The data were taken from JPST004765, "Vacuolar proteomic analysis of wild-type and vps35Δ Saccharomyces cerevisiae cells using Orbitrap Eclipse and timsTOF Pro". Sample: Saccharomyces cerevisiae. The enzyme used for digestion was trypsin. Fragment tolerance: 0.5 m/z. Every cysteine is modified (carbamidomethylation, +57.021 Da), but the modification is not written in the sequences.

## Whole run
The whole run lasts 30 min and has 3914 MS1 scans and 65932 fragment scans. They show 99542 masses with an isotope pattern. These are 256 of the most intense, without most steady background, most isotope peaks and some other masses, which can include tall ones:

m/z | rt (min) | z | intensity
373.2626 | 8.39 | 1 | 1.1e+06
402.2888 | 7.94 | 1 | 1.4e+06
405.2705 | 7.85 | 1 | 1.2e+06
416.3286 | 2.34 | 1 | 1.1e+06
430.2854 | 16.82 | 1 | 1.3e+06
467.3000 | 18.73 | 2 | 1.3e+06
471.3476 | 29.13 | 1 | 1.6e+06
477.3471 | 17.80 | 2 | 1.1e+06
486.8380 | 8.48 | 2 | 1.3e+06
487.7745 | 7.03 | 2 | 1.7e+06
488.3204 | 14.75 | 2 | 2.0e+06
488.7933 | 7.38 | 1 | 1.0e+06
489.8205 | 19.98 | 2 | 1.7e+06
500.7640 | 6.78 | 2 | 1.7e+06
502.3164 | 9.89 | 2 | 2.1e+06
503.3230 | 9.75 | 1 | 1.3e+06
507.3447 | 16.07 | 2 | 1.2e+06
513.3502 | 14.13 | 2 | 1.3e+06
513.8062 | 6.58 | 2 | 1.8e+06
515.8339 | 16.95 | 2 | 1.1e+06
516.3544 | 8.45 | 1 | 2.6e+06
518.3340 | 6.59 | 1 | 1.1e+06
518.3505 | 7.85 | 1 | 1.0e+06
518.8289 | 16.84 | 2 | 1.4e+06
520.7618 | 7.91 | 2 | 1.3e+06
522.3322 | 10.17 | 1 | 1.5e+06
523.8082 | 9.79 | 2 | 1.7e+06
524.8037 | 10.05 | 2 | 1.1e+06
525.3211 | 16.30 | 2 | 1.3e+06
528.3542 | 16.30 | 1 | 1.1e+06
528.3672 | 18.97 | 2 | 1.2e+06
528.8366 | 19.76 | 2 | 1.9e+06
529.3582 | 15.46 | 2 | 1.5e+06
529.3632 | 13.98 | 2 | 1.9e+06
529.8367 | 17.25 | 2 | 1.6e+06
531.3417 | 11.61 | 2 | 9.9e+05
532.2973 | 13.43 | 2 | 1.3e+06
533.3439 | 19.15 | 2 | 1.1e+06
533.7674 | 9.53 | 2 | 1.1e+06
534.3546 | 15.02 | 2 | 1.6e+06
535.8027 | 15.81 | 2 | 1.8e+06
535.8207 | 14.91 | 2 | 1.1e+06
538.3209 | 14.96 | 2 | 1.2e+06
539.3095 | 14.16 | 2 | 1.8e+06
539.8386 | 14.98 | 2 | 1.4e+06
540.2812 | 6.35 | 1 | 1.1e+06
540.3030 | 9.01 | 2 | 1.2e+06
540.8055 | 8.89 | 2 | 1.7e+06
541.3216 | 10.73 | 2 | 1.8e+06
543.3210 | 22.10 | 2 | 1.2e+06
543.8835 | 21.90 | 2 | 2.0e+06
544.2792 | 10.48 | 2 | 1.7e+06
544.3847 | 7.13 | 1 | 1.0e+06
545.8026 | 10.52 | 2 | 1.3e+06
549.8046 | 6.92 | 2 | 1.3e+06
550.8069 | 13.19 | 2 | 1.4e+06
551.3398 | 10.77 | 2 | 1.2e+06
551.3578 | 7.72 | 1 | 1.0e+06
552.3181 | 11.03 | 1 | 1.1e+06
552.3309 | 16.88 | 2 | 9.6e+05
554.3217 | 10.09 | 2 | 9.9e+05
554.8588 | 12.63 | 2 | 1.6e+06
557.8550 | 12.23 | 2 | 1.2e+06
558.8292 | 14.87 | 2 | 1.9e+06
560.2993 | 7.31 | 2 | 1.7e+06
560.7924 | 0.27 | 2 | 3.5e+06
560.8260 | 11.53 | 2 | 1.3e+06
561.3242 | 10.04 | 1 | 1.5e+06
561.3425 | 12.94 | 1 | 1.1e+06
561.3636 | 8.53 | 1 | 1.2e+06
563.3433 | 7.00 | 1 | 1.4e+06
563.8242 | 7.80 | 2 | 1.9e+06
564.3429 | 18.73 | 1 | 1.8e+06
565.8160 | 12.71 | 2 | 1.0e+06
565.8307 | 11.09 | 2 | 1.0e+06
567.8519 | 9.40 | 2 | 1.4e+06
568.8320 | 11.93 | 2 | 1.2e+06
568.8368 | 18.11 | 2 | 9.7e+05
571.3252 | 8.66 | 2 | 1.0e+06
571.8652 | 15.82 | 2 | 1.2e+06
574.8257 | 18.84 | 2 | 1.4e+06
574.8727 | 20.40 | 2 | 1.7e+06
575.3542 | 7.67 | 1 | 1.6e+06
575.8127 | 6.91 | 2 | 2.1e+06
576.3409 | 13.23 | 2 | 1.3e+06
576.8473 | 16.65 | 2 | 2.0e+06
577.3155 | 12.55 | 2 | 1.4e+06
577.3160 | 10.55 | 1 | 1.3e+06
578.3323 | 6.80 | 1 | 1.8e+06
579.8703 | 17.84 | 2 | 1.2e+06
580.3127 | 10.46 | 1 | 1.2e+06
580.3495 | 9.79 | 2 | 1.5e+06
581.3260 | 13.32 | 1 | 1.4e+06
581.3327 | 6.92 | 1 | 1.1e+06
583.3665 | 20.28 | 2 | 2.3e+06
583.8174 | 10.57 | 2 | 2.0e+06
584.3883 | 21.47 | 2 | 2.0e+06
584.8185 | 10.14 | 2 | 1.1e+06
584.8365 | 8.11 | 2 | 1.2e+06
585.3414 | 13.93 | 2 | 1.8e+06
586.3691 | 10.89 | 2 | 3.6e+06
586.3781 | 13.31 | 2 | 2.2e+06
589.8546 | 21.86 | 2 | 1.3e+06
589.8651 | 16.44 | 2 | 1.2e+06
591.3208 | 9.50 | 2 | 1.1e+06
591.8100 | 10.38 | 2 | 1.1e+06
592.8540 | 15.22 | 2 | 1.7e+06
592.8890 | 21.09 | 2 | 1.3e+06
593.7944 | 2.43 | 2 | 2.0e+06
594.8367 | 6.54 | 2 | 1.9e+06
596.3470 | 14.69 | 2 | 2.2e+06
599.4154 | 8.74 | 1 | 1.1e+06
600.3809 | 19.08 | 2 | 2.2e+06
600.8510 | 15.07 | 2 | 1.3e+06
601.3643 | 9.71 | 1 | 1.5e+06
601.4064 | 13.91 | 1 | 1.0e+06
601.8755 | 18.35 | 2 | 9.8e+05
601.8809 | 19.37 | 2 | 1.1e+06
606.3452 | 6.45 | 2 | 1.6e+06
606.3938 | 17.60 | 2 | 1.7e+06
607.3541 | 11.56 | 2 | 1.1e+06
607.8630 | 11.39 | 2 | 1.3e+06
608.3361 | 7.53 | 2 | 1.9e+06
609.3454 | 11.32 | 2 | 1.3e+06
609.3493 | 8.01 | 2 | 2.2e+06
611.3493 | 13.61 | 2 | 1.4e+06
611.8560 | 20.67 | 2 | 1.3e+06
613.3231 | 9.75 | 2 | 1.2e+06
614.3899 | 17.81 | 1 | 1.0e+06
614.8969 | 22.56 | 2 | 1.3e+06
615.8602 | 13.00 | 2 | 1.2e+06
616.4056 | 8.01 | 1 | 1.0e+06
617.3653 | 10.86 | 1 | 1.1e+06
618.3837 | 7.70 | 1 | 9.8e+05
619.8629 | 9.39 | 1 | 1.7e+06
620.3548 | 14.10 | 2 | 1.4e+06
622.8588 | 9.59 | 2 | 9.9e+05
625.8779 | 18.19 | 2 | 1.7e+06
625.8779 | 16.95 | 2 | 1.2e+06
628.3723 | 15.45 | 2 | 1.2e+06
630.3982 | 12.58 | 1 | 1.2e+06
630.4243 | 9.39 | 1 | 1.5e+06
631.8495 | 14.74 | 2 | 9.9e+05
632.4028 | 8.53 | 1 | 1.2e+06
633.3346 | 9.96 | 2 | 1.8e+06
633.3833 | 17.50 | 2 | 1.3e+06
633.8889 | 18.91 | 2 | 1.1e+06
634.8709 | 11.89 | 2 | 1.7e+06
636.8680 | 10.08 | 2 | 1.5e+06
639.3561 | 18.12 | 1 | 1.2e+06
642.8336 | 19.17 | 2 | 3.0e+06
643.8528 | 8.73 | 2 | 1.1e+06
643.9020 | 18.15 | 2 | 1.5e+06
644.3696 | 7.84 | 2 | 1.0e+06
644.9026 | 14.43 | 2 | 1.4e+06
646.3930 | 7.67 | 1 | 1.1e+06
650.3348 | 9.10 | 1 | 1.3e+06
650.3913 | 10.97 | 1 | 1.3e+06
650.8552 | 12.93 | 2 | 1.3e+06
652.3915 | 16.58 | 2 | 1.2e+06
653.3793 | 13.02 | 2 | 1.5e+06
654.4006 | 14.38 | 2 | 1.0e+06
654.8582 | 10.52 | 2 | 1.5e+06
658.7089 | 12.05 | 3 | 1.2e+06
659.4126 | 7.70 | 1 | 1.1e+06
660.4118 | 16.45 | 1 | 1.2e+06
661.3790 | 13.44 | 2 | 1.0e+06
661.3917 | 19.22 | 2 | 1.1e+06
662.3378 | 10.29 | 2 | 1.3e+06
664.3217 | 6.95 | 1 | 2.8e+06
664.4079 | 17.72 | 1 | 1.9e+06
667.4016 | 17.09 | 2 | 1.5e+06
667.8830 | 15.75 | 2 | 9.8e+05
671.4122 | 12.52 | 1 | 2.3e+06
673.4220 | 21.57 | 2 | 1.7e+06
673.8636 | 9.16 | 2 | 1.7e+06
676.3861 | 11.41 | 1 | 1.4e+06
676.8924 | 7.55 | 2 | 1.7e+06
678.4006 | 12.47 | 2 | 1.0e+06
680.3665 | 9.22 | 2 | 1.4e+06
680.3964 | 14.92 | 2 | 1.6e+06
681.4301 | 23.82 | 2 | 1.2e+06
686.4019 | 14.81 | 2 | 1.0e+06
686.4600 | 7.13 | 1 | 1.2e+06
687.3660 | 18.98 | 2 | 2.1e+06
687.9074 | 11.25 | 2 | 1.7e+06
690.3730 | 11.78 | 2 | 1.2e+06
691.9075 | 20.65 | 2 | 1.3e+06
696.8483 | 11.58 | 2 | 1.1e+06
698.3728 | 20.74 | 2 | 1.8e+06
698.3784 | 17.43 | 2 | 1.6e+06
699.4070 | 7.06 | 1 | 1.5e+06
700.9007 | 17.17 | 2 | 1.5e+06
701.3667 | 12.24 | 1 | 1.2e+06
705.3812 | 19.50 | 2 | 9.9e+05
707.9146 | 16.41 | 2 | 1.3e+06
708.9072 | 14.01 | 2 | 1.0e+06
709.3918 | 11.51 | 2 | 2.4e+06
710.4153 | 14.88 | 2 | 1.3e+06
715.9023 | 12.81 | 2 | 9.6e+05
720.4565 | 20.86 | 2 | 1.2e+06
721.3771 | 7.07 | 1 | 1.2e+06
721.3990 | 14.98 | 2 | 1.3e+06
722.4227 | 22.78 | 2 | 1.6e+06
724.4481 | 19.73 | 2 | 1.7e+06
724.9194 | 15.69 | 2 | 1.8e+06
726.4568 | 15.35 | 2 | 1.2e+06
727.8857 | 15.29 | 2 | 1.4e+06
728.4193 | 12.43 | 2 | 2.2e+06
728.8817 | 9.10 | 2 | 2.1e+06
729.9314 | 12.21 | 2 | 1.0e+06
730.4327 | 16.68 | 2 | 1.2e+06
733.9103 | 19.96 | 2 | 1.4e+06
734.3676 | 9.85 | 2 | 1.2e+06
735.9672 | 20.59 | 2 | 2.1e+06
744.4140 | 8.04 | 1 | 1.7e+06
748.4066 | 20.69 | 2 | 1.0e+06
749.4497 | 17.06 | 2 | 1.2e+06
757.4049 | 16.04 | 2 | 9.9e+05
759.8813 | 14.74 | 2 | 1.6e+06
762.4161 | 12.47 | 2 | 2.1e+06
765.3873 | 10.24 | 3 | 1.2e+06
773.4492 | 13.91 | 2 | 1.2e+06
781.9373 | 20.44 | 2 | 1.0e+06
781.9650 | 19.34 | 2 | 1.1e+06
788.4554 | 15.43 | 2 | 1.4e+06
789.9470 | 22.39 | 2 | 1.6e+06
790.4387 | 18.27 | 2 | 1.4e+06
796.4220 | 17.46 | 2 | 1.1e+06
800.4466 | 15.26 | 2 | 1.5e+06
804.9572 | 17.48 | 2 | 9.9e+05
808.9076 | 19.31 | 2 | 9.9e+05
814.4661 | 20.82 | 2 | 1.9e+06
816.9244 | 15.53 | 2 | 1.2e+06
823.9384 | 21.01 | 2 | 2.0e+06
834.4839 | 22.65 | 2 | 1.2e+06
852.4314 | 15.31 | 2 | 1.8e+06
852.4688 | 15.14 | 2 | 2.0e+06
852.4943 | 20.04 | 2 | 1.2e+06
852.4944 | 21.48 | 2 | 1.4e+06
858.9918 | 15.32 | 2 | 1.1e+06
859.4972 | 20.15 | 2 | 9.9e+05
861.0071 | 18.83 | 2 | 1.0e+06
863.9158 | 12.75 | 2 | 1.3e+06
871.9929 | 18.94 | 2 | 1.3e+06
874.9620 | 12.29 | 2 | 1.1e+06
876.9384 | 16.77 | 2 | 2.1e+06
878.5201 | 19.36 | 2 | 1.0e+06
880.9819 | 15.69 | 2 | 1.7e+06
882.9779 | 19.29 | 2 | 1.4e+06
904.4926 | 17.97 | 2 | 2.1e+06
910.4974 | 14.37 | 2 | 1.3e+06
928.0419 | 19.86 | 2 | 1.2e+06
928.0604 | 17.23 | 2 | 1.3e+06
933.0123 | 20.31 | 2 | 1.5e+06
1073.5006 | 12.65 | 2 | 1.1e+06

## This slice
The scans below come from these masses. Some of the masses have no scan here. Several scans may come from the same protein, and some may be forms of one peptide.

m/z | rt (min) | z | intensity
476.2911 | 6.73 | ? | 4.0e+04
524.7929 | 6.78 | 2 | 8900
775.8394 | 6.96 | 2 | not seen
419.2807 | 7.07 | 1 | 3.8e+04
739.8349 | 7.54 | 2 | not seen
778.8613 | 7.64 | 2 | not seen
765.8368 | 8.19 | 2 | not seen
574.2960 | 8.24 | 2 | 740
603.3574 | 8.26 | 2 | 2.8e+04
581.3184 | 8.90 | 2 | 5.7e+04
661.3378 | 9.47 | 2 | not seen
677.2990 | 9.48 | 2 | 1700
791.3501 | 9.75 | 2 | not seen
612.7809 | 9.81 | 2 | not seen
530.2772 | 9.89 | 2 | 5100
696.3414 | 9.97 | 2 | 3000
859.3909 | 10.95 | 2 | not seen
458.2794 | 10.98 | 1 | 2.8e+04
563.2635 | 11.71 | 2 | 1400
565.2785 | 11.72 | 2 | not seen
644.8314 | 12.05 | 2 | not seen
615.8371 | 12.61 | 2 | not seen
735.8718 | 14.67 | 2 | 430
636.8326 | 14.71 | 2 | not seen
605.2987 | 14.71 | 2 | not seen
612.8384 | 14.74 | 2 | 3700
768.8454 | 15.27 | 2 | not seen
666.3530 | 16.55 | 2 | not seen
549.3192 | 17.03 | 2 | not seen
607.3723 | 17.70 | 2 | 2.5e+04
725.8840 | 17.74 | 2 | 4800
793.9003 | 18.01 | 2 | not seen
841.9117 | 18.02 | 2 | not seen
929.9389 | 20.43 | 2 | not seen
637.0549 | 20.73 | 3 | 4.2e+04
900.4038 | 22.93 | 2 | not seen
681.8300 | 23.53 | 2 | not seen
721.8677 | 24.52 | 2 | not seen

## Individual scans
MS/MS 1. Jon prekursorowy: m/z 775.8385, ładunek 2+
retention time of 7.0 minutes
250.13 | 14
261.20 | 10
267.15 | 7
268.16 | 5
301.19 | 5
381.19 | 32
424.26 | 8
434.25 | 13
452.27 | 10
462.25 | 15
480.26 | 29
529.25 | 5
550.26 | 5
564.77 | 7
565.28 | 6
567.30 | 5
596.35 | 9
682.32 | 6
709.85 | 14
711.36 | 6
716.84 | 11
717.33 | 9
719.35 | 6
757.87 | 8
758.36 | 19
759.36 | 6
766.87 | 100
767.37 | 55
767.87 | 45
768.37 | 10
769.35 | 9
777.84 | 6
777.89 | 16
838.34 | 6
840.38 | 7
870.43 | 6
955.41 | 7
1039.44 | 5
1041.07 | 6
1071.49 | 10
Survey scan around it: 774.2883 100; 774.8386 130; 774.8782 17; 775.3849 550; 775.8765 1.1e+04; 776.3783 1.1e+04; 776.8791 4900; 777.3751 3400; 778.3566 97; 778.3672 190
Peptide candidates:
1) EHNVSDSADTAYKN, probability 0.99
Identified fragments: 766.87 = prec-H2O^2+, 381.19 = b3, 480.26 = b4, 462.25 = b4-H2O, 250.13 = b2-NH3, 709.85 = b13^2+, 1071.49 = y10, 452.27 = a4, 261.20 = y2, 596.35 = y5, 769.35 = b7, 424.26 = y3, 267.15 = b2, 955.41 = b9, 840.38 = b8, 682.32 = b6, 711.36 = y6, 1039.44 = b10-NH3, 550.26 = b5-NH3, 567.30 = b5

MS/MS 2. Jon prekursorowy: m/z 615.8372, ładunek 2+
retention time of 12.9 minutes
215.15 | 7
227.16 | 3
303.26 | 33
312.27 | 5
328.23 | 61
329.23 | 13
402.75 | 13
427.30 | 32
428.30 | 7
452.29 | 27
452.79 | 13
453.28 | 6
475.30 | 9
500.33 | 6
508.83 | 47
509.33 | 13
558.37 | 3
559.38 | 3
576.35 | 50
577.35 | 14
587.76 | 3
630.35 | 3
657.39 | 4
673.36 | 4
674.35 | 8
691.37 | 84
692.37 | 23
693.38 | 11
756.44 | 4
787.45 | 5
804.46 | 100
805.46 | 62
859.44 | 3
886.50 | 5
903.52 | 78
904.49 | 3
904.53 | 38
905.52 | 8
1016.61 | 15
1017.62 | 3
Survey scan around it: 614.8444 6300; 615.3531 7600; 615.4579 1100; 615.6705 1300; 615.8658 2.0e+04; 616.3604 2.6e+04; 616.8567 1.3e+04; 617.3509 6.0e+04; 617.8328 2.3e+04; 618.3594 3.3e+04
Peptide candidates:
1) DVIVIDTGDKR, probability 0.99
Identified fragments: 804.46 = y7, 691.37 = y6, 903.52 = y8, 805.46 = y7 M+1, 328.23 = b3, 576.35 = y5, 508.83 = y9^2+, 303.26 = y2, 427.30 = b4, 452.29 = y8^2+, 692.37 = y6 M+1, 1016.61 = y9, 577.35 = y5 M+1, 402.75 = y7^2+, 475.30 = y4, 674.35 = y6-NH3, 215.15 = b2, 428.30 = b4 M+1, 787.45 = y7-NH3, 886.50 = y8-NH3, 756.44 = b7, 673.36 = y6-H2O, 1017.62 = y9 M+1, 904.49 = y8 M+1

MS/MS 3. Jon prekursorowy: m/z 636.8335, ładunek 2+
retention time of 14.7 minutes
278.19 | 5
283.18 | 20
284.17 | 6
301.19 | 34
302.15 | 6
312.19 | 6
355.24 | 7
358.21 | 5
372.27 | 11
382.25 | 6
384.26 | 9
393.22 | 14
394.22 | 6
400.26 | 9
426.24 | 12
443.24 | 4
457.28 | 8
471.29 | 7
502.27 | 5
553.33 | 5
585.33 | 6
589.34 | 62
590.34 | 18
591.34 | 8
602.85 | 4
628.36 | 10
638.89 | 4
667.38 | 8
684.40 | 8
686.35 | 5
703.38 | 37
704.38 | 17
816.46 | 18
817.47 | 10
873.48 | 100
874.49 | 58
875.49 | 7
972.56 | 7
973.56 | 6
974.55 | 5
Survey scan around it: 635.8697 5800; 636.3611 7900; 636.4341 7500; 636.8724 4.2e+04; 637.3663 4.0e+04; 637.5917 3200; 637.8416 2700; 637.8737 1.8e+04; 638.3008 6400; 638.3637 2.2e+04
Peptide candidates:
1) VSNVGLNPVDMK, probability 0.99
Identified fragments: 873.48 = y8, 589.34 = y5, 874.49 = y8 M+1, 703.38 = y6, 301.19 = b3, 283.18 = b3-H2O, 816.46 = y7, 590.34 = y5 M+1, 704.38 = y6 M+1, 393.22 = y3, 372.27 = a4, 817.47 = y7 M+1, 400.26 = b4, 457.28 = b5, 684.40 = b7, 667.38 = b7-NH3, 972.56 = y9, 382.25 = b4-H2O, 278.19 = y2, 686.35 = y6-NH3, 553.33 = b6-NH3

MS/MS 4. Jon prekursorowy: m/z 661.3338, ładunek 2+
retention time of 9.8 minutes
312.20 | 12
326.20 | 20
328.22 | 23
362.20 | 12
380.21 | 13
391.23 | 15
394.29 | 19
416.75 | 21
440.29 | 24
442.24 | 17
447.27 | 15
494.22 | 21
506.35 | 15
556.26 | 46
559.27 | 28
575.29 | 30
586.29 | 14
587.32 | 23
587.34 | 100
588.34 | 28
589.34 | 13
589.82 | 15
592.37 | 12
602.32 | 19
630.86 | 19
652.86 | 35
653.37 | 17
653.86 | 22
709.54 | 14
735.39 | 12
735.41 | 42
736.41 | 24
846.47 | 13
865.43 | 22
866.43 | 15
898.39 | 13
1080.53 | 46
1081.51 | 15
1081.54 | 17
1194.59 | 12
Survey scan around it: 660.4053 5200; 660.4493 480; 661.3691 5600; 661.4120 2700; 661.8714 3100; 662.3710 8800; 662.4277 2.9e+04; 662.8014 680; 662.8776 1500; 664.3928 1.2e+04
Peptide candidates:
1) KISQYDPVEDK, probability 0.99
Identified fragments: 587.34 = y5, 1080.53 = y9, 735.41 = b6, 588.34 = y5 M+1, 440.29 = b4-NH3, 736.41 = b6 M+1, 865.43 = y7, 416.75 = b7^2+, 602.32 = b5-H2O, 1081.51 = y9 M+1, 866.43 = y7 M+1, 391.23 = y3, 312.20 = b3-NH3, 592.37 = a5

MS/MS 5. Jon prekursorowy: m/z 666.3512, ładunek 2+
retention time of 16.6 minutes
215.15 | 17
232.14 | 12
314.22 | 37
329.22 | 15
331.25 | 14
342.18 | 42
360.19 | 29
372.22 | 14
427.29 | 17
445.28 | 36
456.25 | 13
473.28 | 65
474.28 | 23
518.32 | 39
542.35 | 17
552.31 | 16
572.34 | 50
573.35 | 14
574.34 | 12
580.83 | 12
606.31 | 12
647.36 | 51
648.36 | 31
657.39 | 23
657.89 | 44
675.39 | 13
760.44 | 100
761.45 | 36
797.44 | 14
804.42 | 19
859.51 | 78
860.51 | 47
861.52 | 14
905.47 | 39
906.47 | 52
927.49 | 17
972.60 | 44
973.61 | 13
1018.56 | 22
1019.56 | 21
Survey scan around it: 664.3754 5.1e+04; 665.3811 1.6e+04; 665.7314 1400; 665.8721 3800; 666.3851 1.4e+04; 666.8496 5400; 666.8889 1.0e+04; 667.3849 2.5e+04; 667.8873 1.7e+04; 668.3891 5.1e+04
Peptide candidates:
1) SGSQLVIEEIEK, probability 0.90
Identified fragments: 760.44 = y6, 859.51 = y7, 473.28 = b5, 647.36 = y5, 572.34 = b6, 860.51 = y7 M+1, 972.60 = y8, 342.18 = b4-H2O, 518.32 = y4, 445.28 = a5, 761.45 = y6 M+1, 360.19 = b4, 474.28 = b5 M+1, 215.15 = b3-NH3, 372.22 = y3-NH3, 797.44 = b8-NH3, 573.35 = b6 M+1, 456.25 = b5-NH3, 973.61 = y8 M+1, 232.14 = b3

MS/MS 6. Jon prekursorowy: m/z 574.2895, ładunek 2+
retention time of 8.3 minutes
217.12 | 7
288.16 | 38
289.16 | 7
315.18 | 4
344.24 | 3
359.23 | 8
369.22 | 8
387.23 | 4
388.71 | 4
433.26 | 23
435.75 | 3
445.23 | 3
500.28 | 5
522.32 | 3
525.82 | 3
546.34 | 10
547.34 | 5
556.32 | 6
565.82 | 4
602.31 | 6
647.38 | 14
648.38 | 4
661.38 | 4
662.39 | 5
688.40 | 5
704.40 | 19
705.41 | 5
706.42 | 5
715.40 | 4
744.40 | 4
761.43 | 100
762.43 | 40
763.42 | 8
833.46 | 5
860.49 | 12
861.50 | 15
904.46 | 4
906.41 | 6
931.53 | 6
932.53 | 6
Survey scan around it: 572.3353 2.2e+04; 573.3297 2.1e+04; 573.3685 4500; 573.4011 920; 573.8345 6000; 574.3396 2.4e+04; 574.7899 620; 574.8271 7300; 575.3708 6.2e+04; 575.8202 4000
Peptide candidates:
1) SEAVGGTIGNSR, probability 0.99
Identified fragments: 761.43 = y8, 762.43 = y8 M+1, 288.16 = b3, 433.26 = y4, 704.40 = y7, 647.38 = y6, 860.49 = y9, 546.34 = y5, 359.23 = a4 or y3-NH3, 369.22 = b4-H2O, 217.12 = b2, 602.31 = b7, 931.53 = y10, 547.34 = y5 M+1, 705.41 = y7 M+1, 648.38 = y6 M+1, 387.23 = b4, 715.40 = b8

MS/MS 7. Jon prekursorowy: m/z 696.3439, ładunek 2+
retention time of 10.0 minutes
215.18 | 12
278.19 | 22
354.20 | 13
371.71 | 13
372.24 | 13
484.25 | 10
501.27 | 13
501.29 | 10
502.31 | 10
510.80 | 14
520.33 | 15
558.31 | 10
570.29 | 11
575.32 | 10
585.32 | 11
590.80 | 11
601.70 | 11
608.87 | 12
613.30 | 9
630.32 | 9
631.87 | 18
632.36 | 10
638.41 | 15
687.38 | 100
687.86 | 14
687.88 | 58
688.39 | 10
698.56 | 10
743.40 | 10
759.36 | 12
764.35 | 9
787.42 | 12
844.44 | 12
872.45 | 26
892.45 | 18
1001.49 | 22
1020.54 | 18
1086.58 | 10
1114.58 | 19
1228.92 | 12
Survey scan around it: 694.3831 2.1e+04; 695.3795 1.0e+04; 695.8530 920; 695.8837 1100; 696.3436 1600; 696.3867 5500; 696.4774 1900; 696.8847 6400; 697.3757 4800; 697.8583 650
Peptide candidates:
1) ELESQREELMK, probability 0.99
Identified fragments: 687.38 = prec-H2O^2+, 872.45 = b7, 1001.49 = b8, 278.19 = y2, 1114.58 = b9, 631.87 = y10^2+, 1020.54 = y8, 520.33 = y4, 510.80 = y8^2+, 501.27 = b8^2+, 354.20 = b3-H2O, 372.24 = b3, 844.44 = a7, 215.18 = a2, 787.42 = y6-H2O, 570.29 = b5-NH3, 1086.58 = a9, 575.32 = y9^2+, 743.40 = b6

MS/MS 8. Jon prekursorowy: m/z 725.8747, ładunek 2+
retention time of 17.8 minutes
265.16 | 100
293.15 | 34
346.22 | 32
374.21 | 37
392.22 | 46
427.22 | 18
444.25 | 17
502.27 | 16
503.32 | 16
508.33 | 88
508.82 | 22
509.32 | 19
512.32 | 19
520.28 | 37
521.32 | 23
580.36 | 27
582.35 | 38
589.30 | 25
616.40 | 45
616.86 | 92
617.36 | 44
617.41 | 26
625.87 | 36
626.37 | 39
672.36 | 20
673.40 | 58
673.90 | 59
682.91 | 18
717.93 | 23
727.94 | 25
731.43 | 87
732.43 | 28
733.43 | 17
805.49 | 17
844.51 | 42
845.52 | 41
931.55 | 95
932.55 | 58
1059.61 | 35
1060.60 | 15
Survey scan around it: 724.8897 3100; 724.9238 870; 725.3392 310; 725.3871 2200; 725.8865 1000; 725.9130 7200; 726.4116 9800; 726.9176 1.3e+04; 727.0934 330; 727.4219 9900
Peptide candidates:
1) EYVQSLDLDQLK, probability 0.99
Identified fragments: 265.16 = a2, 931.55 = y8, 731.43 = y6, 932.55 = y8 M+1, 392.22 = b3, 616.40 = y5, 844.51 = y7, 520.28 = b4, 374.21 = b3-H2O, 1059.61 = y9, 293.15 = b2, 732.43 = y6 M+1, 589.30 = b5-H2O, 503.32 = y4, 502.27 = b4-H2O, 1060.60 = y9 M+1

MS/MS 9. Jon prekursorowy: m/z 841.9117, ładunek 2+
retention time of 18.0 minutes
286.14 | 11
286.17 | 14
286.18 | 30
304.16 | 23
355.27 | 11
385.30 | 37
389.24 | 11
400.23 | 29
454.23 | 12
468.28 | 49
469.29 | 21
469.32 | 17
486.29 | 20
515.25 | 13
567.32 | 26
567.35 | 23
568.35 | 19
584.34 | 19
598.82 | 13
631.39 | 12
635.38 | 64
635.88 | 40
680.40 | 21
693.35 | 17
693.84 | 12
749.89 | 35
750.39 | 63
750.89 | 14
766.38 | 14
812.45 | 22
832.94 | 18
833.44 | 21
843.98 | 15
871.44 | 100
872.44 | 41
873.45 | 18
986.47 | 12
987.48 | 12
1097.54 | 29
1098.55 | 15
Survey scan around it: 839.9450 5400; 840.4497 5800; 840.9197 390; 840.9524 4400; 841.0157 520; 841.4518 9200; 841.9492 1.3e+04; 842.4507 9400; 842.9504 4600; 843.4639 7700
Peptide candidates:
1) ALIGNDLDPNCDPLR, probability 0.99
Identified fragments: 871.44 = y7, 872.44 = y7 M+1, 385.30 = y3, 749.89 = y13^2+, 567.32 = b6-NH3, 812.45 = b8, 680.40 = b7-NH3, 469.29 = b5, 584.34 = b6, 832.94 = prec-H2O^2+, 693.35 = y12^2+, 986.47 = y8, 355.27 = b4

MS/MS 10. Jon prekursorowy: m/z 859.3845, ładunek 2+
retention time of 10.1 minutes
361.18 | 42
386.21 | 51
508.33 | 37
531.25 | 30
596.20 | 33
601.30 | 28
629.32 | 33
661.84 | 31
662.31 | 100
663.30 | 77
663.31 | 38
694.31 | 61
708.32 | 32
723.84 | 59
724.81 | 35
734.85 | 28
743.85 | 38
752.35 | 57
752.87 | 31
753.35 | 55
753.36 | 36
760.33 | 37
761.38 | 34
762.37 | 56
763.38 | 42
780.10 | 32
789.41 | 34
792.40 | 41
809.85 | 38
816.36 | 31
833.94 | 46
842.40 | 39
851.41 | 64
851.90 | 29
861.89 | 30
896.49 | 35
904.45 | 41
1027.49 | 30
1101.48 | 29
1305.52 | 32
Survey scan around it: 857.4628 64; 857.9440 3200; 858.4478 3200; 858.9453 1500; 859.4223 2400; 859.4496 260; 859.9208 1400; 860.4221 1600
Peptide candidates: unassigned

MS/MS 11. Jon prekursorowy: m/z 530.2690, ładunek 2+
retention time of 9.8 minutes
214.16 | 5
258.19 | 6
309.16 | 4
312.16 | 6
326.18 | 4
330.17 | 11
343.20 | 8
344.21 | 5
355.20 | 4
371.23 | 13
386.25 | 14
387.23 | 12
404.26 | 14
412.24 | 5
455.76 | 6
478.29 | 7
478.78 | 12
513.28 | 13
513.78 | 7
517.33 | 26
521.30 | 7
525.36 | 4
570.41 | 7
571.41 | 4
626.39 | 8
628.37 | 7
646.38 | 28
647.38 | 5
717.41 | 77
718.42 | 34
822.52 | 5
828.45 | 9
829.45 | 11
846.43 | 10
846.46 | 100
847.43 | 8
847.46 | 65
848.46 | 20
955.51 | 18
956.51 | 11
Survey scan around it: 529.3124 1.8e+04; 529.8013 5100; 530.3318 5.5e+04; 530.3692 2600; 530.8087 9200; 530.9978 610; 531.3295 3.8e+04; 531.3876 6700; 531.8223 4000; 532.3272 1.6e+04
Peptide candidates:
1) NVEAELQEK, probability 0.99
Identified fragments: 846.46 = y7, 717.41 = y6, 718.42 = y6 M+1, 646.38 = y5, 517.33 = y4, 404.26 = y3, 386.25 = y3-H2O or a4, 829.45 = y7-NH3, 828.45 = y7-H2O, 847.43 = y7 M+1, 343.20 = b3, 521.30 = prec-H2O^2+, 258.19 = y2-H2O, 647.38 = y5 M+1, 214.16 = b2, 326.18 = b3-NH3, 525.36 = b5-H2O

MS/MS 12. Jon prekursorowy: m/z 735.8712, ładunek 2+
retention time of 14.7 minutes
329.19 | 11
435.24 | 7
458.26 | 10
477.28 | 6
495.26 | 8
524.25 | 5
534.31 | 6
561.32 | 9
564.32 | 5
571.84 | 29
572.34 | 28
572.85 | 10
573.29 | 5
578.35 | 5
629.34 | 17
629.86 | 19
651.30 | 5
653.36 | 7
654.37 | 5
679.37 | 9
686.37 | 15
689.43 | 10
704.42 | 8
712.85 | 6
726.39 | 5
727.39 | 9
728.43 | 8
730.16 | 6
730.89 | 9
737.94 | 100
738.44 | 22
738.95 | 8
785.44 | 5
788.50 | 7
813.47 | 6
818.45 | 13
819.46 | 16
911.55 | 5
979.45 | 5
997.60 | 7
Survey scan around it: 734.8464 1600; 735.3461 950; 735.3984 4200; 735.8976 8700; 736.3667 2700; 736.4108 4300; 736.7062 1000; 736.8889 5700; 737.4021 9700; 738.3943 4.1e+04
Peptide candidates:
1) VNDPNINGLVCAGK, probability 0.99
Identified fragments: 571.84 = y11^2+, 629.34 = y6-H2O or y12^2+, 686.37 = y13^2+ or y7-H2O, 818.45 = y8, 329.19 = b3, 704.42 = y7, 653.36 = b6, 435.24 = y4, 534.31 = y5

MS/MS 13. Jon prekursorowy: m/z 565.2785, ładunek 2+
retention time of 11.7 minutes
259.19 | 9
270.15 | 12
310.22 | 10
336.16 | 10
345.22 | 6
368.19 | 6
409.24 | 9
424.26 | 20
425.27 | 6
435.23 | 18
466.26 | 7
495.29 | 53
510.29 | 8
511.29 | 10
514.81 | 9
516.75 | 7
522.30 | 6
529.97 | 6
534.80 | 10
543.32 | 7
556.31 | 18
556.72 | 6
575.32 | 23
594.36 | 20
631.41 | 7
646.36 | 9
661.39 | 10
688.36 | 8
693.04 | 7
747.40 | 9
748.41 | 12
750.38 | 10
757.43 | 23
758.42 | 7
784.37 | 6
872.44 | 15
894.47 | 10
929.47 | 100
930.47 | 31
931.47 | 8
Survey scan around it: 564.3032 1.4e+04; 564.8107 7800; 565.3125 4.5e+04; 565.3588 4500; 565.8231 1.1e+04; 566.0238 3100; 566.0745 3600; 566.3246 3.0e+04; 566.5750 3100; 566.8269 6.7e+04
Peptide candidates:
1) TVGDYVANYK, probability 0.99
Identified fragments: 929.47 = y8, 495.29 = y4, 930.47 = y8 M+1, 757.43 = y6, 424.26 = y3, 594.36 = y5, 556.31 = prec-H2O^2+, 872.44 = y7, 310.22 = y2, 514.81 = y9^2+, 688.36 = b7-H2O, 758.42 = y6 M+1, 345.22 = a4, 425.27 = y3 M+1

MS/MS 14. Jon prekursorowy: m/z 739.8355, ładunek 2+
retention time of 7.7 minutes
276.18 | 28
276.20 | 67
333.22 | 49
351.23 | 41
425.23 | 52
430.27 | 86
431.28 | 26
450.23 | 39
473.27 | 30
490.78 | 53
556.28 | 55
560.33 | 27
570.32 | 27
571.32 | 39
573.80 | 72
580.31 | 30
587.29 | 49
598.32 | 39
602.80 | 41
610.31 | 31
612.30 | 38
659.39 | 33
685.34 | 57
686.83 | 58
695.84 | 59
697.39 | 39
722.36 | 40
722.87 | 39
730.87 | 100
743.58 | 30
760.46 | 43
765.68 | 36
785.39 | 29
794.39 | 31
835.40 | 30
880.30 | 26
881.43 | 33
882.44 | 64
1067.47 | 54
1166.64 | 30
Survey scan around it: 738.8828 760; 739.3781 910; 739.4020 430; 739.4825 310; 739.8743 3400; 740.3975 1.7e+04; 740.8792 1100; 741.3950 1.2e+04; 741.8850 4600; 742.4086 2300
Peptide candidates:
1) ANFQHSSYNPGEK, probability 0.99
Identified fragments: 730.87 = prec-H2O^2+, 430.27 = y4, 573.80 = y10^2+ or b10^2+, 276.20 = y2, 685.34 = b6, 333.22 = y3 or b3, 598.32 = b5, 881.43 = y8, 794.39 = y7, 580.31 = b5-H2O, 570.32 = a5, 431.28 = y4 M+1

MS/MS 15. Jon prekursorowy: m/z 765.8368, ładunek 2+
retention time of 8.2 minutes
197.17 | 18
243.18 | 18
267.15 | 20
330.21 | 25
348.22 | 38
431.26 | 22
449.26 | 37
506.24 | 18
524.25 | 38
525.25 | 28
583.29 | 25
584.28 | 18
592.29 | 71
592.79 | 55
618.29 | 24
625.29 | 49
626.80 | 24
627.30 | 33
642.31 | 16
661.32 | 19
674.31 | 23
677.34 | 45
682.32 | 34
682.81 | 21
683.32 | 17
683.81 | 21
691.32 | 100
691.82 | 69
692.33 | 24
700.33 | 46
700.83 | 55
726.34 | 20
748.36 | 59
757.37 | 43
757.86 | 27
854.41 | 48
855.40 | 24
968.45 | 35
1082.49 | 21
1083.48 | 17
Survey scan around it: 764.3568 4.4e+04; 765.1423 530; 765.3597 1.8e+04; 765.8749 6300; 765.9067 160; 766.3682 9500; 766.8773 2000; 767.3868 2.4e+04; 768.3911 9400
Peptide candidates:
1) EHQETTQNNTSEL, probability 0.99
Identified fragments: 592.29 = b10^2+, 625.29 = b5, 854.41 = b7, 700.33 = b12^2+, 677.34 = y6, 348.22 = y3, 524.25 = b4, 449.26 = y4, 968.45 = b8, 330.21 = y3-H2O, 855.40 = b7 M+1, 431.26 = y4-H2O, 1082.49 = b9, 726.34 = b6, 267.15 = b2, 243.18 = y2-H2O, 506.24 = b4-H2O, 1083.48 = b9 M+1

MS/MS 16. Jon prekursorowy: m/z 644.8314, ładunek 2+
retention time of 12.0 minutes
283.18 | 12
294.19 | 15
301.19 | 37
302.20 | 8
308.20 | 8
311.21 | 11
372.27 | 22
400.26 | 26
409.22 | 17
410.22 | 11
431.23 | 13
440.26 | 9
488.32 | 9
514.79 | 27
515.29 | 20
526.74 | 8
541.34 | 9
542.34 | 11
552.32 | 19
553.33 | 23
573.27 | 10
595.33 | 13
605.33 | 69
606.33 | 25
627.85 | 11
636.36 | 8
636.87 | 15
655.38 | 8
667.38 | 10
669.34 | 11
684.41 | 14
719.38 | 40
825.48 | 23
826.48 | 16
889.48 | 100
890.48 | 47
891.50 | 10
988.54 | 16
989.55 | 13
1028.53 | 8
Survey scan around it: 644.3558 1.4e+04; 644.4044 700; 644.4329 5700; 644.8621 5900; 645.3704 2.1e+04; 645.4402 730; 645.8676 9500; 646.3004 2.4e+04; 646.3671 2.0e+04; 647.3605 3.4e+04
Relative to scan 3, the neutral mass is about 16.00 Da heavier. Shared peaks include scan 3's b3, b4 and b7. Moved by the same mass: scan 3's y2 to 294.19, y3 to 409.22, y5 to 605.33, y6 to 719.38, y8 to 889.48.
Peptide candidates:
1) VSNVGLNPVDM[+15.9949]K, probability 0.99
Identified fragments: 889.48 = y8, 605.33 = y5, 890.48 = y8 M+1, 719.38 = y6, 301.19 = b3, 400.26 = b4, 606.33 = y5 M+1, 553.33 = b6-NH3, 372.27 = a4, 552.32 = b6-H2O, 409.22 = y3, 988.54 = y9, 294.19 = y2, 684.41 = b7, 595.33 = y11^2+, 283.18 = b3-H2O, 542.34 = a6, 667.38 = b7-NH3, 440.26 = b5-NH3

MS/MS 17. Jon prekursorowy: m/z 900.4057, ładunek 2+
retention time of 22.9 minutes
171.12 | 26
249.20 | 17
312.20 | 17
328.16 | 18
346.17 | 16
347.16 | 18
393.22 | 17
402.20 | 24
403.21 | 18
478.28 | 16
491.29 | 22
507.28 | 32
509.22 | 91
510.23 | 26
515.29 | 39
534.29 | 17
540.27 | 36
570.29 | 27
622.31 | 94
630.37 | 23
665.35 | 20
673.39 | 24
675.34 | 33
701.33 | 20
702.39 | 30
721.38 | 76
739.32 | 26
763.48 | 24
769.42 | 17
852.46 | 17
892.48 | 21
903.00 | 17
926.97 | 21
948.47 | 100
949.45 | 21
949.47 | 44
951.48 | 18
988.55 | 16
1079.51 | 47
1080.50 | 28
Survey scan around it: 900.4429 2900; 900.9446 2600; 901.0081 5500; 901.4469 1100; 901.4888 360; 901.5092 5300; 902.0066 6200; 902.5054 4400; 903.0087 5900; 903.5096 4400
Peptide candidates:
1) DTEYIVMPFNNDWR, probability 0.90
Identified fragments: 948.47 = y7, 622.31 = b5, 509.22 = b4, 721.38 = b6, 1079.51 = y8, 540.27 = y8^2+, 1080.50 = y8 M+1, 510.23 = b4 M+1, 491.29 = b4-H2O, 328.16 = b3-H2O, 852.46 = b7, 346.17 = b3

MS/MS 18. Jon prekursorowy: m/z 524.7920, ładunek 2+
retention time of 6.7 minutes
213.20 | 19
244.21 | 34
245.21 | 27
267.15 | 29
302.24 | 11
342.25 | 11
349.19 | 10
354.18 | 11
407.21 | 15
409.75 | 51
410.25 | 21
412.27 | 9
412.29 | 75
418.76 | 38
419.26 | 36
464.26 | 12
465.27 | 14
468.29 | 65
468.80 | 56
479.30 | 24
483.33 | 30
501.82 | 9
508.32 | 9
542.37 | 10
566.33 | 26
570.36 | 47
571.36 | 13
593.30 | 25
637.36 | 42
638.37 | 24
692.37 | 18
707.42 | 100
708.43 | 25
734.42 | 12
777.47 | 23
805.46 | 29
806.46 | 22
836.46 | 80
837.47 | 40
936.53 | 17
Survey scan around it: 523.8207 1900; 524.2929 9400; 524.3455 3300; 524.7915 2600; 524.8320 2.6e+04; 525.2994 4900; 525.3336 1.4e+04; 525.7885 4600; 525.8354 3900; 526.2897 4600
Peptide candidates:
1) IVEHSAPAPK, probability 0.99
Identified fragments: 707.42 = y7, 836.46 = y8, 412.29 = y4, 468.29 = y9^2+, 570.36 = y6, 637.36 = b6, 837.47 = y8 M+1, 418.76 = y8^2+, 244.21 = y2, 483.33 = y5, 805.46 = b8, 566.33 = b5, 708.43 = y7 M+1, 479.30 = b4, 777.47 = a8, 213.20 = b2, 465.27 = y5-H2O, 571.36 = y6 M+1, 734.42 = b7, 342.25 = b3, 354.18 = y7^2+

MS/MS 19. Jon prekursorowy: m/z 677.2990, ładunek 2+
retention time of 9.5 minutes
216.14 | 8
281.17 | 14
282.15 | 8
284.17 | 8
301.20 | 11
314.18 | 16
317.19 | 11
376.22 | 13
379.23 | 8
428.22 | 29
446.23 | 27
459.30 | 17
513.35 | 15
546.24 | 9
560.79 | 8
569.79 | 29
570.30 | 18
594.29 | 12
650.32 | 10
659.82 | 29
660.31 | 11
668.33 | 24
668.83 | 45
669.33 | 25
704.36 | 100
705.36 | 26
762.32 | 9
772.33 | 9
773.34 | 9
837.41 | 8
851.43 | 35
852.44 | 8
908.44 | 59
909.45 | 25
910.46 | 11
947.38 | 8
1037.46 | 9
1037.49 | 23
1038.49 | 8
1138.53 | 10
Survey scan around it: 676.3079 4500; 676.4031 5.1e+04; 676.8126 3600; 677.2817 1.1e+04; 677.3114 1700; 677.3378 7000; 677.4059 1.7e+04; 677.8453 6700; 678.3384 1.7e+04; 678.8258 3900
Peptide candidates:
1) NTTEGFGN[+0.9840]GVNDK, probability 0.90
Identified fragments: 704.36 = y7, 908.44 = y9, 851.43 = y8, 428.22 = b4-H2O, 569.79 = y11^2+, 446.23 = b4, 705.36 = y7 M+1, 909.45 = y9 M+1, 668.33 = prec-H2O^2+, 1037.49 = y10, 376.22 = y3, 317.19 = b3, 650.32 = b6, 1138.53 = y11, 216.14 = b2, 560.79 = y11-H2O^2+, 1038.49 = y10 M+1, 852.44 = y8 M+1

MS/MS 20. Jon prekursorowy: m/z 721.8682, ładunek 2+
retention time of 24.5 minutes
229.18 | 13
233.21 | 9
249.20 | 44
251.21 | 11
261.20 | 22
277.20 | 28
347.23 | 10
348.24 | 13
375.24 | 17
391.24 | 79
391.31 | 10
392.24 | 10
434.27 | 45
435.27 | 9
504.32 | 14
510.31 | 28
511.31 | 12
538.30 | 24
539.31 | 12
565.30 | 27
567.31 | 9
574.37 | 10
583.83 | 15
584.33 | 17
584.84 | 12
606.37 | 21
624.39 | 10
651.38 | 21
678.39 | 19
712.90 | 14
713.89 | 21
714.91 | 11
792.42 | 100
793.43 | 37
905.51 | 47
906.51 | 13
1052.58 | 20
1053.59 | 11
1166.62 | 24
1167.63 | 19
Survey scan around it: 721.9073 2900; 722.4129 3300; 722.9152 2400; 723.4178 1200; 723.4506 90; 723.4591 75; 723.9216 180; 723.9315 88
Peptide candidates:
1) YLNFLNLMSAEK, probability 0.99
Identified fragments: 792.42 = y7, 391.24 = b3, 905.51 = y8, 434.27 = y4, 249.20 = a2, 793.43 = y7 M+1, 277.20 = b2, 510.31 = a4, 565.30 = y5, 1166.62 = y10, 538.30 = b4, 651.38 = b5, 1052.58 = y9, 1167.63 = b10, 678.39 = y6, 583.83 = y10^2+, 712.90 = prec-H2O^2+, 906.51 = y8 M+1, 539.31 = b4 M+1, 1053.59 = y9 M+1, 347.23 = y3, 435.27 = y4 M+1

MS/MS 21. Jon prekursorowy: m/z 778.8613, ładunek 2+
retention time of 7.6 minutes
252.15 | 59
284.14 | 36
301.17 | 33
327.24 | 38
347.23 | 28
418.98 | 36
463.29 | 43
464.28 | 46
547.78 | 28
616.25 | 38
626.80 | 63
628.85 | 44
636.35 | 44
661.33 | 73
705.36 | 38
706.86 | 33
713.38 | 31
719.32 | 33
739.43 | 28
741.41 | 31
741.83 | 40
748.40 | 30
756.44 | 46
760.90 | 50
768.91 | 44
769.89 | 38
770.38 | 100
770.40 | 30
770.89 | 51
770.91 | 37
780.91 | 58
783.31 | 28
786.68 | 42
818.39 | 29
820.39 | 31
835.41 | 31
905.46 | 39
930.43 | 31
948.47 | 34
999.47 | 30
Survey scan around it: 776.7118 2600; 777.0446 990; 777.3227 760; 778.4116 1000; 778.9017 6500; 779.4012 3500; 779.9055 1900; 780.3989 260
Peptide candidates:
1) HNIVEEQDESSAAK, probability 0.90
Identified fragments: 252.15 = b2, 464.28 = b4, 463.29 = y5, 705.36 = b6-NH3, 835.41 = y8, 818.39 = y8-NH3, 347.23 = b3-H2O

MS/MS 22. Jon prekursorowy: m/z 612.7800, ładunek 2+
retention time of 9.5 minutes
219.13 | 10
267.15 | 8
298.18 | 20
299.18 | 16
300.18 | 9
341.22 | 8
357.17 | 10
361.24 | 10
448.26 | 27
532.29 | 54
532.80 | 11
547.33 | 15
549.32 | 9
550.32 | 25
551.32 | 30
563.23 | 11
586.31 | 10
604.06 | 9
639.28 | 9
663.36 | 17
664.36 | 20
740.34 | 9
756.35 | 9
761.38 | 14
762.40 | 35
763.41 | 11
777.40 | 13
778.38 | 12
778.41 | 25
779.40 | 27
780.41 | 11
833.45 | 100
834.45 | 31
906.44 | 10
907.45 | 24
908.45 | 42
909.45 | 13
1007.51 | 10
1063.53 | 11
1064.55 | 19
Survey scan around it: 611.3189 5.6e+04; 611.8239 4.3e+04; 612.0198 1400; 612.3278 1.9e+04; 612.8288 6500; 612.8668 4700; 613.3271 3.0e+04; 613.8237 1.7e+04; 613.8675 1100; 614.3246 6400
Peptide candidates:
1) M[+15.9949]NGKEVSSGSGR, probability 0.35
2) other, probability 0.65
Identified fragments: 762.40 = b7, 550.32 = y6, 778.41 = y8, 761.38 = y8-NH3, 763.41 = b7 M+1, 906.44 = y9 or b9, 604.06 = prec-H2O^2+

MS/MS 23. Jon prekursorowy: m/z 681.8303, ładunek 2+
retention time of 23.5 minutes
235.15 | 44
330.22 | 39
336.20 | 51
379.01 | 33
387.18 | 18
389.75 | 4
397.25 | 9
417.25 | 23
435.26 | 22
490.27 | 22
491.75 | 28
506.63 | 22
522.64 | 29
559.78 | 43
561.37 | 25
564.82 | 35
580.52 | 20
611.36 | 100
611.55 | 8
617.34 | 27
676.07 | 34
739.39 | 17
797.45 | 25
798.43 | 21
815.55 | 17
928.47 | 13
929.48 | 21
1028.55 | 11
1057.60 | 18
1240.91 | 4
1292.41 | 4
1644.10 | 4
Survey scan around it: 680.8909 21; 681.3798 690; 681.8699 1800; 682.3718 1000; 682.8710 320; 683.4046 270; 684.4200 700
Peptide candidates:
1) SFTVMWPGFYK, probability 0.99
Identified fragments: 611.36 = y5, 336.20 = b3, 235.15 = b2, 564.82 = y9^2+, 797.45 = y6, 417.25 = b4-H2O, 435.26 = b4, 928.47 = y7

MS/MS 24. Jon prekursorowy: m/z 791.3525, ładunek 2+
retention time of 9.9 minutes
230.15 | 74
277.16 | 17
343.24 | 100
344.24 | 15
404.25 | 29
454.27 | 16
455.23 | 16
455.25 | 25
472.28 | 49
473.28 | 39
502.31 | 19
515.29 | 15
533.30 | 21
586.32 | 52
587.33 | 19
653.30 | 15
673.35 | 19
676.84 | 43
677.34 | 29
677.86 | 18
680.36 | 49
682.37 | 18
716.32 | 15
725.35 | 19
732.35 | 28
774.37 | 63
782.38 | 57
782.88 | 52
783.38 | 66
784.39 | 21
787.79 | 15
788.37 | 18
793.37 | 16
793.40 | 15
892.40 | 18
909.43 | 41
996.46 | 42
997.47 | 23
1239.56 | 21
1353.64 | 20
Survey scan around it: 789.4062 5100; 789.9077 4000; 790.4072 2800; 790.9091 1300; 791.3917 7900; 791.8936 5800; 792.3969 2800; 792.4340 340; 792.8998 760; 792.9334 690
Peptide candidates:
1) TQLENSDNFEEQK, probability 0.99
Identified fragments: 343.24 = b3, 230.15 = b2, 782.38 = prec-H2O^2+, 586.32 = b5, 680.36 = y5, 472.28 = b4, 676.84 = y11^2+, 996.46 = y8, 909.43 = y7, 404.25 = y3, 455.25 = b4-NH3, 997.47 = y8 M+1, 1239.56 = y10, 533.30 = y4, 587.33 = b5 M+1, 673.35 = b6, 788.37 = b7, 892.40 = y7-NH3, 454.27 = b4-H2O, 515.29 = y4-H2O

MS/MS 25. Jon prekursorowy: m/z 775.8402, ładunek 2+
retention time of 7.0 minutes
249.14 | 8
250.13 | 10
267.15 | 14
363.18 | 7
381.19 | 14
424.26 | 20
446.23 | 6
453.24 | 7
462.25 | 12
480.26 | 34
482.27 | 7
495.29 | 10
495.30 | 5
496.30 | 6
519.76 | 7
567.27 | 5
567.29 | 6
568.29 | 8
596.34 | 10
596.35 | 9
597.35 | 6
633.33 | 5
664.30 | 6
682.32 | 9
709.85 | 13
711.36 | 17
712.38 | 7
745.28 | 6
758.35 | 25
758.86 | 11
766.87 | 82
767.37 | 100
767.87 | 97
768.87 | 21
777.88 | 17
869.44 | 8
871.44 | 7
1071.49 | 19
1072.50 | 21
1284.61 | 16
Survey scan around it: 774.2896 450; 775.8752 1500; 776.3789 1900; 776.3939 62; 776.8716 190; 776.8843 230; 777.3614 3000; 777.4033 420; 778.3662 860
Same precursor as scan 1 and at about the same time. Shared peaks include scan 1's b4, b5, b6, b13^2+, y3, y5, y6 and y10.
Peptide candidates:
1) EHNVSDSADTAYKN, probability 0.99
Identified fragments: 766.87 = prec-H2O^2+, 480.26 = b4, 424.26 = y3, 1071.49 = y10, 711.36 = y6, 1284.61 = y12, 381.19 = b3, 267.15 = b2, 709.85 = b13^2+, 462.25 = b4-H2O, 596.34 = y5, 495.29 = y4, 250.13 = b2-NH3, 682.32 = b6, 249.14 = b2-H2O, 869.44 = y8, 363.18 = b3-H2O, 712.38 = y6 M+1, 664.30 = b6-H2O, 567.29 = b5

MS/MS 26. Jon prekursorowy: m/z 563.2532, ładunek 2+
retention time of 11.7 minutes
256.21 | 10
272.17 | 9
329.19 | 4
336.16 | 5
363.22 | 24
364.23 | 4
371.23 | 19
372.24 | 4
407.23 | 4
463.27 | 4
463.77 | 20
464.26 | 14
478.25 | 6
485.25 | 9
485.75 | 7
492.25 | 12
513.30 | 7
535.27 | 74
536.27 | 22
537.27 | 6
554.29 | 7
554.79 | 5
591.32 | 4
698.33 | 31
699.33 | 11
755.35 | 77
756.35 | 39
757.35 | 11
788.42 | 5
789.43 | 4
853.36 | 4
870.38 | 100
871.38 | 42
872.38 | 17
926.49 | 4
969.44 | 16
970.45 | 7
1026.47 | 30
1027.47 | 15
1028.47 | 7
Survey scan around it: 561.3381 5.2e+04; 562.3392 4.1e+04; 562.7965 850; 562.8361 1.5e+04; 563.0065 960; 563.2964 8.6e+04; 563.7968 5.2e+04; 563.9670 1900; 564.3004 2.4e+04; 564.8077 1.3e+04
Peptide candidates:
1) VGVDGYGDMGR, probability 0.99
Identified fragments: 870.38 = y8, 755.35 = y7, 535.27 = y5, 871.38 = y8 M+1, 756.35 = y7 M+1, 698.33 = y6, 1026.47 = y10, 363.22 = y3, 536.27 = y5 M+1, 371.23 = b4, 969.44 = y9, 1027.47 = y10 M+1, 699.33 = y6 M+1, 256.21 = b3, 485.25 = y9^2+, 554.29 = prec-H2O^2+, 970.45 = y9 M+1, 478.25 = y4, 364.23 = y3 M+1, 372.24 = b4 M+1, 591.32 = b6, 853.36 = y8-NH3

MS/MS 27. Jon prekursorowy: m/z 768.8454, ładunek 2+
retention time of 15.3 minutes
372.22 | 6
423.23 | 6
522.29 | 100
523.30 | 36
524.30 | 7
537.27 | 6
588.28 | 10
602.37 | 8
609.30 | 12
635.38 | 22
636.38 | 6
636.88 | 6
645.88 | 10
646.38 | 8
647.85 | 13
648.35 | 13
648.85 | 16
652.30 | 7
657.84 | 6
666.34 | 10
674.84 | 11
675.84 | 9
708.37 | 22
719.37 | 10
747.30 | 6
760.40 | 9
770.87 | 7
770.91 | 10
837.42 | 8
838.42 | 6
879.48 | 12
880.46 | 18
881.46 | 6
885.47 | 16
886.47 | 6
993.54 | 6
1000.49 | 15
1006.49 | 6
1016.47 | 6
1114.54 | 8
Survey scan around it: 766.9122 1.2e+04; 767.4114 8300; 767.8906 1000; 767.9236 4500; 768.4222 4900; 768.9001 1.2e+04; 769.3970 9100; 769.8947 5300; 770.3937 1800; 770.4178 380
Peptide candidates:
1) TSSFNDSYLPYDK, probability 0.99
Identified fragments: 522.29 = y4, 523.30 = y4 M+1, 635.38 = y5, 885.47 = y7, 1000.49 = y8, 674.84 = y11^2+, 1114.54 = y9, 652.30 = b6, 636.38 = y5 M+1, 886.47 = y7 M+1, 423.23 = b4, 537.27 = b5

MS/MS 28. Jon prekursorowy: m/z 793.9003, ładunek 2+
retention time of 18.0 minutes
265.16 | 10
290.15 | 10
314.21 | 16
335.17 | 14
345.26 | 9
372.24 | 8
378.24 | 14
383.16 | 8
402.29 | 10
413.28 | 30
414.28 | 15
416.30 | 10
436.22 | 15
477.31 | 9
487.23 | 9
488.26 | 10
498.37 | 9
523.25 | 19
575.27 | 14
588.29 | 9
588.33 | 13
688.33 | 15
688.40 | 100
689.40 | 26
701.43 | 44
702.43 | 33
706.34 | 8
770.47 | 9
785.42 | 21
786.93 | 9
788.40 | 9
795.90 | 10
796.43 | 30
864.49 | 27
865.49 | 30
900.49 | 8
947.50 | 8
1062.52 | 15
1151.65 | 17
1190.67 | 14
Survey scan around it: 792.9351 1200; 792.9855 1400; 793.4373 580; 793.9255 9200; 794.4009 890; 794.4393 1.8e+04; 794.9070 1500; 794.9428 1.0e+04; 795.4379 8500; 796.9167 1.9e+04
Peptide candidates:
1) NGYTSSIYGEIGLGR, probability 0.90
Identified fragments: 701.43 = y7, 864.49 = y8, 523.25 = b5, 1151.65 = y11, 436.22 = b4, 335.17 = b3, 402.29 = y4, 498.37 = y5-NH3, 345.26 = y3, 706.34 = b7-NH3

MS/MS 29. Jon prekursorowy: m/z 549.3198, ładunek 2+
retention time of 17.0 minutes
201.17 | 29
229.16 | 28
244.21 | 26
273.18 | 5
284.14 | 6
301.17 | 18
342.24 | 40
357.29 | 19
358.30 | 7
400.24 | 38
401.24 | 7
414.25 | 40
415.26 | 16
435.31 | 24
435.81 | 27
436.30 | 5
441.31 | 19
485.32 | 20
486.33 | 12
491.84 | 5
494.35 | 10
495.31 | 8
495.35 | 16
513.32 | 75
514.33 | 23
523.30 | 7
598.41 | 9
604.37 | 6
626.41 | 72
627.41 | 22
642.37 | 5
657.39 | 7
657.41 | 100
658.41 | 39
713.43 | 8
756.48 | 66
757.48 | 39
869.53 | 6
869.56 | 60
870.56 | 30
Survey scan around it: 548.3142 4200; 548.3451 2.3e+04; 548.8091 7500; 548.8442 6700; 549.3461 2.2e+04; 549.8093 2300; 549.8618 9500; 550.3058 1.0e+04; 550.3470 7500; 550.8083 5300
Peptide candidates:
1) DILVYHLPK, probability 0.99
Identified fragments: 657.41 = y5, 756.48 = y6, 869.56 = y7, 342.24 = b3, 757.48 = y6 M+1, 658.41 = y5 M+1, 870.56 = y7 M+1, 201.17 = a2, 229.16 = b2, 244.21 = y2, 435.31 = y7^2+, 357.29 = y3, 441.31 = b4, 494.35 = y4, 713.43 = a6, 604.37 = b5, 491.84 = y8^2+

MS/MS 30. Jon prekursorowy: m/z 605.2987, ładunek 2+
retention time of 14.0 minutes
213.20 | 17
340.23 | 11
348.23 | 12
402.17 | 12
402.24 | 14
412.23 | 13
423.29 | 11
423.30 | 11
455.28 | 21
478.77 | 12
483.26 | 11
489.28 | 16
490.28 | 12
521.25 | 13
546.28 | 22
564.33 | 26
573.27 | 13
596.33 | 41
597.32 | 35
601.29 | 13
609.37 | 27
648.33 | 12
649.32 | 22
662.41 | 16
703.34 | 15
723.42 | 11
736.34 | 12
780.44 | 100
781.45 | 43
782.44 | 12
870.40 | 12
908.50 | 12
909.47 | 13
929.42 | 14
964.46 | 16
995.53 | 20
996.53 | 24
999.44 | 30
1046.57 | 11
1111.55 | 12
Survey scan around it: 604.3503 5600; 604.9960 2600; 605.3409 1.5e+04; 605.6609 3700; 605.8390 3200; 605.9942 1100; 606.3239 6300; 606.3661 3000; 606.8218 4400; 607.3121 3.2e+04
Peptide candidates:
1) VDSQGNWYIK, probability 0.99
Identified fragments: 780.44 = y6, 781.45 = y6 M+1, 596.33 = prec-H2O^2+, 609.37 = y4, 995.53 = y8, 402.24 = a4, 412.23 = b4-H2O, 601.29 = b6, 908.50 = y7, 723.42 = y5, 423.29 = y3, 1046.57 = b9-NH3

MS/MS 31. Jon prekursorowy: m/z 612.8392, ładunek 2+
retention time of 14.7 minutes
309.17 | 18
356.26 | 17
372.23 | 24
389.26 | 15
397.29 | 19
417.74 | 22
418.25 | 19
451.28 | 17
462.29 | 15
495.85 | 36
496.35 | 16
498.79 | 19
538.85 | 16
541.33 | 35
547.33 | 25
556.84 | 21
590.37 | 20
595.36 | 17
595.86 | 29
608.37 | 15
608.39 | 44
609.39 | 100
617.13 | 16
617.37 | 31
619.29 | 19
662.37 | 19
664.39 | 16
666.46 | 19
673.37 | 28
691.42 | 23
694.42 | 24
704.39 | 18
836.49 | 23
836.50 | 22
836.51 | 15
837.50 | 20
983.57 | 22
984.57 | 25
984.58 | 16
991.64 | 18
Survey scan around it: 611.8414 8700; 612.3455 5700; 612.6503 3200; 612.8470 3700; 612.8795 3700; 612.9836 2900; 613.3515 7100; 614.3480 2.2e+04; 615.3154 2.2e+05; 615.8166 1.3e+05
Peptide candidates:
1) IQFEVPNHIK, probability 0.90
Identified fragments: 608.39 = y5, 617.37 = b5, 372.23 = b3-NH3, 836.49 = y7, 983.57 = y8, 397.29 = y3, 389.26 = b3

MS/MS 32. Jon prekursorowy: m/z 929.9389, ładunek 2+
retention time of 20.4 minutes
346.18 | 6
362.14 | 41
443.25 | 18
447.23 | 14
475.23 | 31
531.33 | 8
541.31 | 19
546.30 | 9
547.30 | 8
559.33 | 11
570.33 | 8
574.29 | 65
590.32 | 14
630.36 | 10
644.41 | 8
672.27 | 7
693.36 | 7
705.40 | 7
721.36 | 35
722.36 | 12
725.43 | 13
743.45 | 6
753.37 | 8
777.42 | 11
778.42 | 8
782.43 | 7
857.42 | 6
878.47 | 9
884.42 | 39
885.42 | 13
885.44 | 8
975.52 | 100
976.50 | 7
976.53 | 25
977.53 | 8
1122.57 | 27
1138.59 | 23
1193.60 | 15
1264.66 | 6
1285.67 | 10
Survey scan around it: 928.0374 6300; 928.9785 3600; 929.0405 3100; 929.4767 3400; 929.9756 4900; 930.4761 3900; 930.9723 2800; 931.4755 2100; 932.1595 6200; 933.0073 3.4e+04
Peptide candidates:
1) NPYAKTTGSMSNKSNMK, probability 0.60
2) other, probability 0.40
Identified fragments: 574.29 = b5, 721.36 = y6, 1138.59 = b11, 590.32 = y5-NH3, 722.36 = y6 M+1, 1285.67 = y12, 546.30 = a5

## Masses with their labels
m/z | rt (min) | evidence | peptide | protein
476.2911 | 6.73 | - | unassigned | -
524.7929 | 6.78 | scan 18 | IVEHSAPAPK | AST1
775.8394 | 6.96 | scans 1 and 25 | EHNVSDSADTAYKN | RTC1
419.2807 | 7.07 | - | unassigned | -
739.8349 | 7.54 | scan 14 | ANFQHSSYNPGEK | CCZ1
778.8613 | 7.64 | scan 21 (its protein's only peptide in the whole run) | HNIVEEQDESSAAK | EMP65 (rests on one peptide)
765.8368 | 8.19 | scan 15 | EHQETTQNNTSEL | CCZ1
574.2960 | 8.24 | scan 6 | SEAVGGTIGNSR | CCZ1
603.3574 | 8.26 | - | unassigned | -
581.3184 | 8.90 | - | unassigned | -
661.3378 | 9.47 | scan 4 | KISQYDPVEDK | AST1
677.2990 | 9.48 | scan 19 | NTTEGFGN[+0.9840]GVNDK | CCZ1
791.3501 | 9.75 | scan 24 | TQLENSDNFEEQK | RGA1
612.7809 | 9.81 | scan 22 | M[+15.9949]NGKEVSSGSGR (only a guess) | AVT3, if the peptide is right
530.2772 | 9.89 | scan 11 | NVEAELQEK | RTC1
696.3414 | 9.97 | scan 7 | ELESQREELMK | RGA1
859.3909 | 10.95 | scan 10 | unassigned | -
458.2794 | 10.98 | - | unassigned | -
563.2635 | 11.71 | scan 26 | VGVDGYGDMGR | AVT3
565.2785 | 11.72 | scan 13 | TVGDYVANYK | AST1
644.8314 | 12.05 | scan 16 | VSNVGLNPVDM[+15.9949]K | AST1
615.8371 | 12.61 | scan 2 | DVIVIDTGDKR | YHR202W
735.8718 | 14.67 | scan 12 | VNDPNINGLVCAGK | RTC1
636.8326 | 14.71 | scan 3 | VSNVGLNPVDMK | AST1
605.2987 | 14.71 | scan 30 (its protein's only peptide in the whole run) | VDSQGNWYIK | DMA2 (rests on one peptide)
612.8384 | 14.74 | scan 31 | IQFEVPNHIK | YNR048W
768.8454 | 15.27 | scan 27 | TSSFNDSYLPYDK | RTC1
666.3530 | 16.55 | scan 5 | SGSQLVIEEIEK | RGA1
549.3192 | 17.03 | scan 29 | DILVYHLPK | CCZ1
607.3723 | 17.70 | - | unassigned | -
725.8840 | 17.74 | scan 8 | EYVQSLDLDQLK | YNR048W
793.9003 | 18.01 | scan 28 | NGYTSSIYGEIGLGR | AST1
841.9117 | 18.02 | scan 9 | ALIGNDLDPNCDPLR | YNR048W
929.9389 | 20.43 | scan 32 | NPYAKTTGSMSNKSNMK (uncertain) | RTC1, if the peptide is right
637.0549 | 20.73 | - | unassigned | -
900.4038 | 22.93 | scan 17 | DTEYIVMPFNNDWR | YHR202W
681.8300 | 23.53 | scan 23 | SFTVMWPGFYK | CCZ1
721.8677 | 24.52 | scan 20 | YLNFLNLMSAEK | CCZ1

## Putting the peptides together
- Scans 1, 11, 12, 25 and 27: 4 peptides of Restriction of telomere capping protein 1 (RTC1, Q08281). These scans cover residues 84-96, 147-160, 714-727 and 835-843 of its 1341 residues. Scan 32 may belong here too.
- Scans 2 and 17: 2 peptides of Uncharacterized protein YHR202W (YHR202W, P38887). These scans cover residues 89-99 and 434-447 of its 602 residues.
- Scans 3, 4, 13, 16, 18 and 28: 5 peptides of Protein AST1 (AST1, P35183). These scans cover residues 17-26, 83-94, 97-111, 276-286 and 326-335 of its 429 residues.
- Scans 5, 7 and 24: 3 peptides of Rho-type GTPase-activating protein 1 (RGA1, P39083). These scans cover residues 574-586, 621-631 and 831-842 of its 1007 residues.
- Scans 6, 14, 15, 19, 20, 23 and 29: 7 peptides of Vacuolar fusion protein CCZ1 (CCZ1, P38273). These scans cover residues 162-172, 174-186, 213-221, 308-320, 398-409, 575-587 and 595-606 of its 704 residues.
- Scans 8, 9 and 31: 3 peptides of Phospholipid-transporting ATPase accessory subunit CRF1 (YNR048W, P53740). These scans cover residues 128-137, 155-166 and 169-183 of its 393 residues.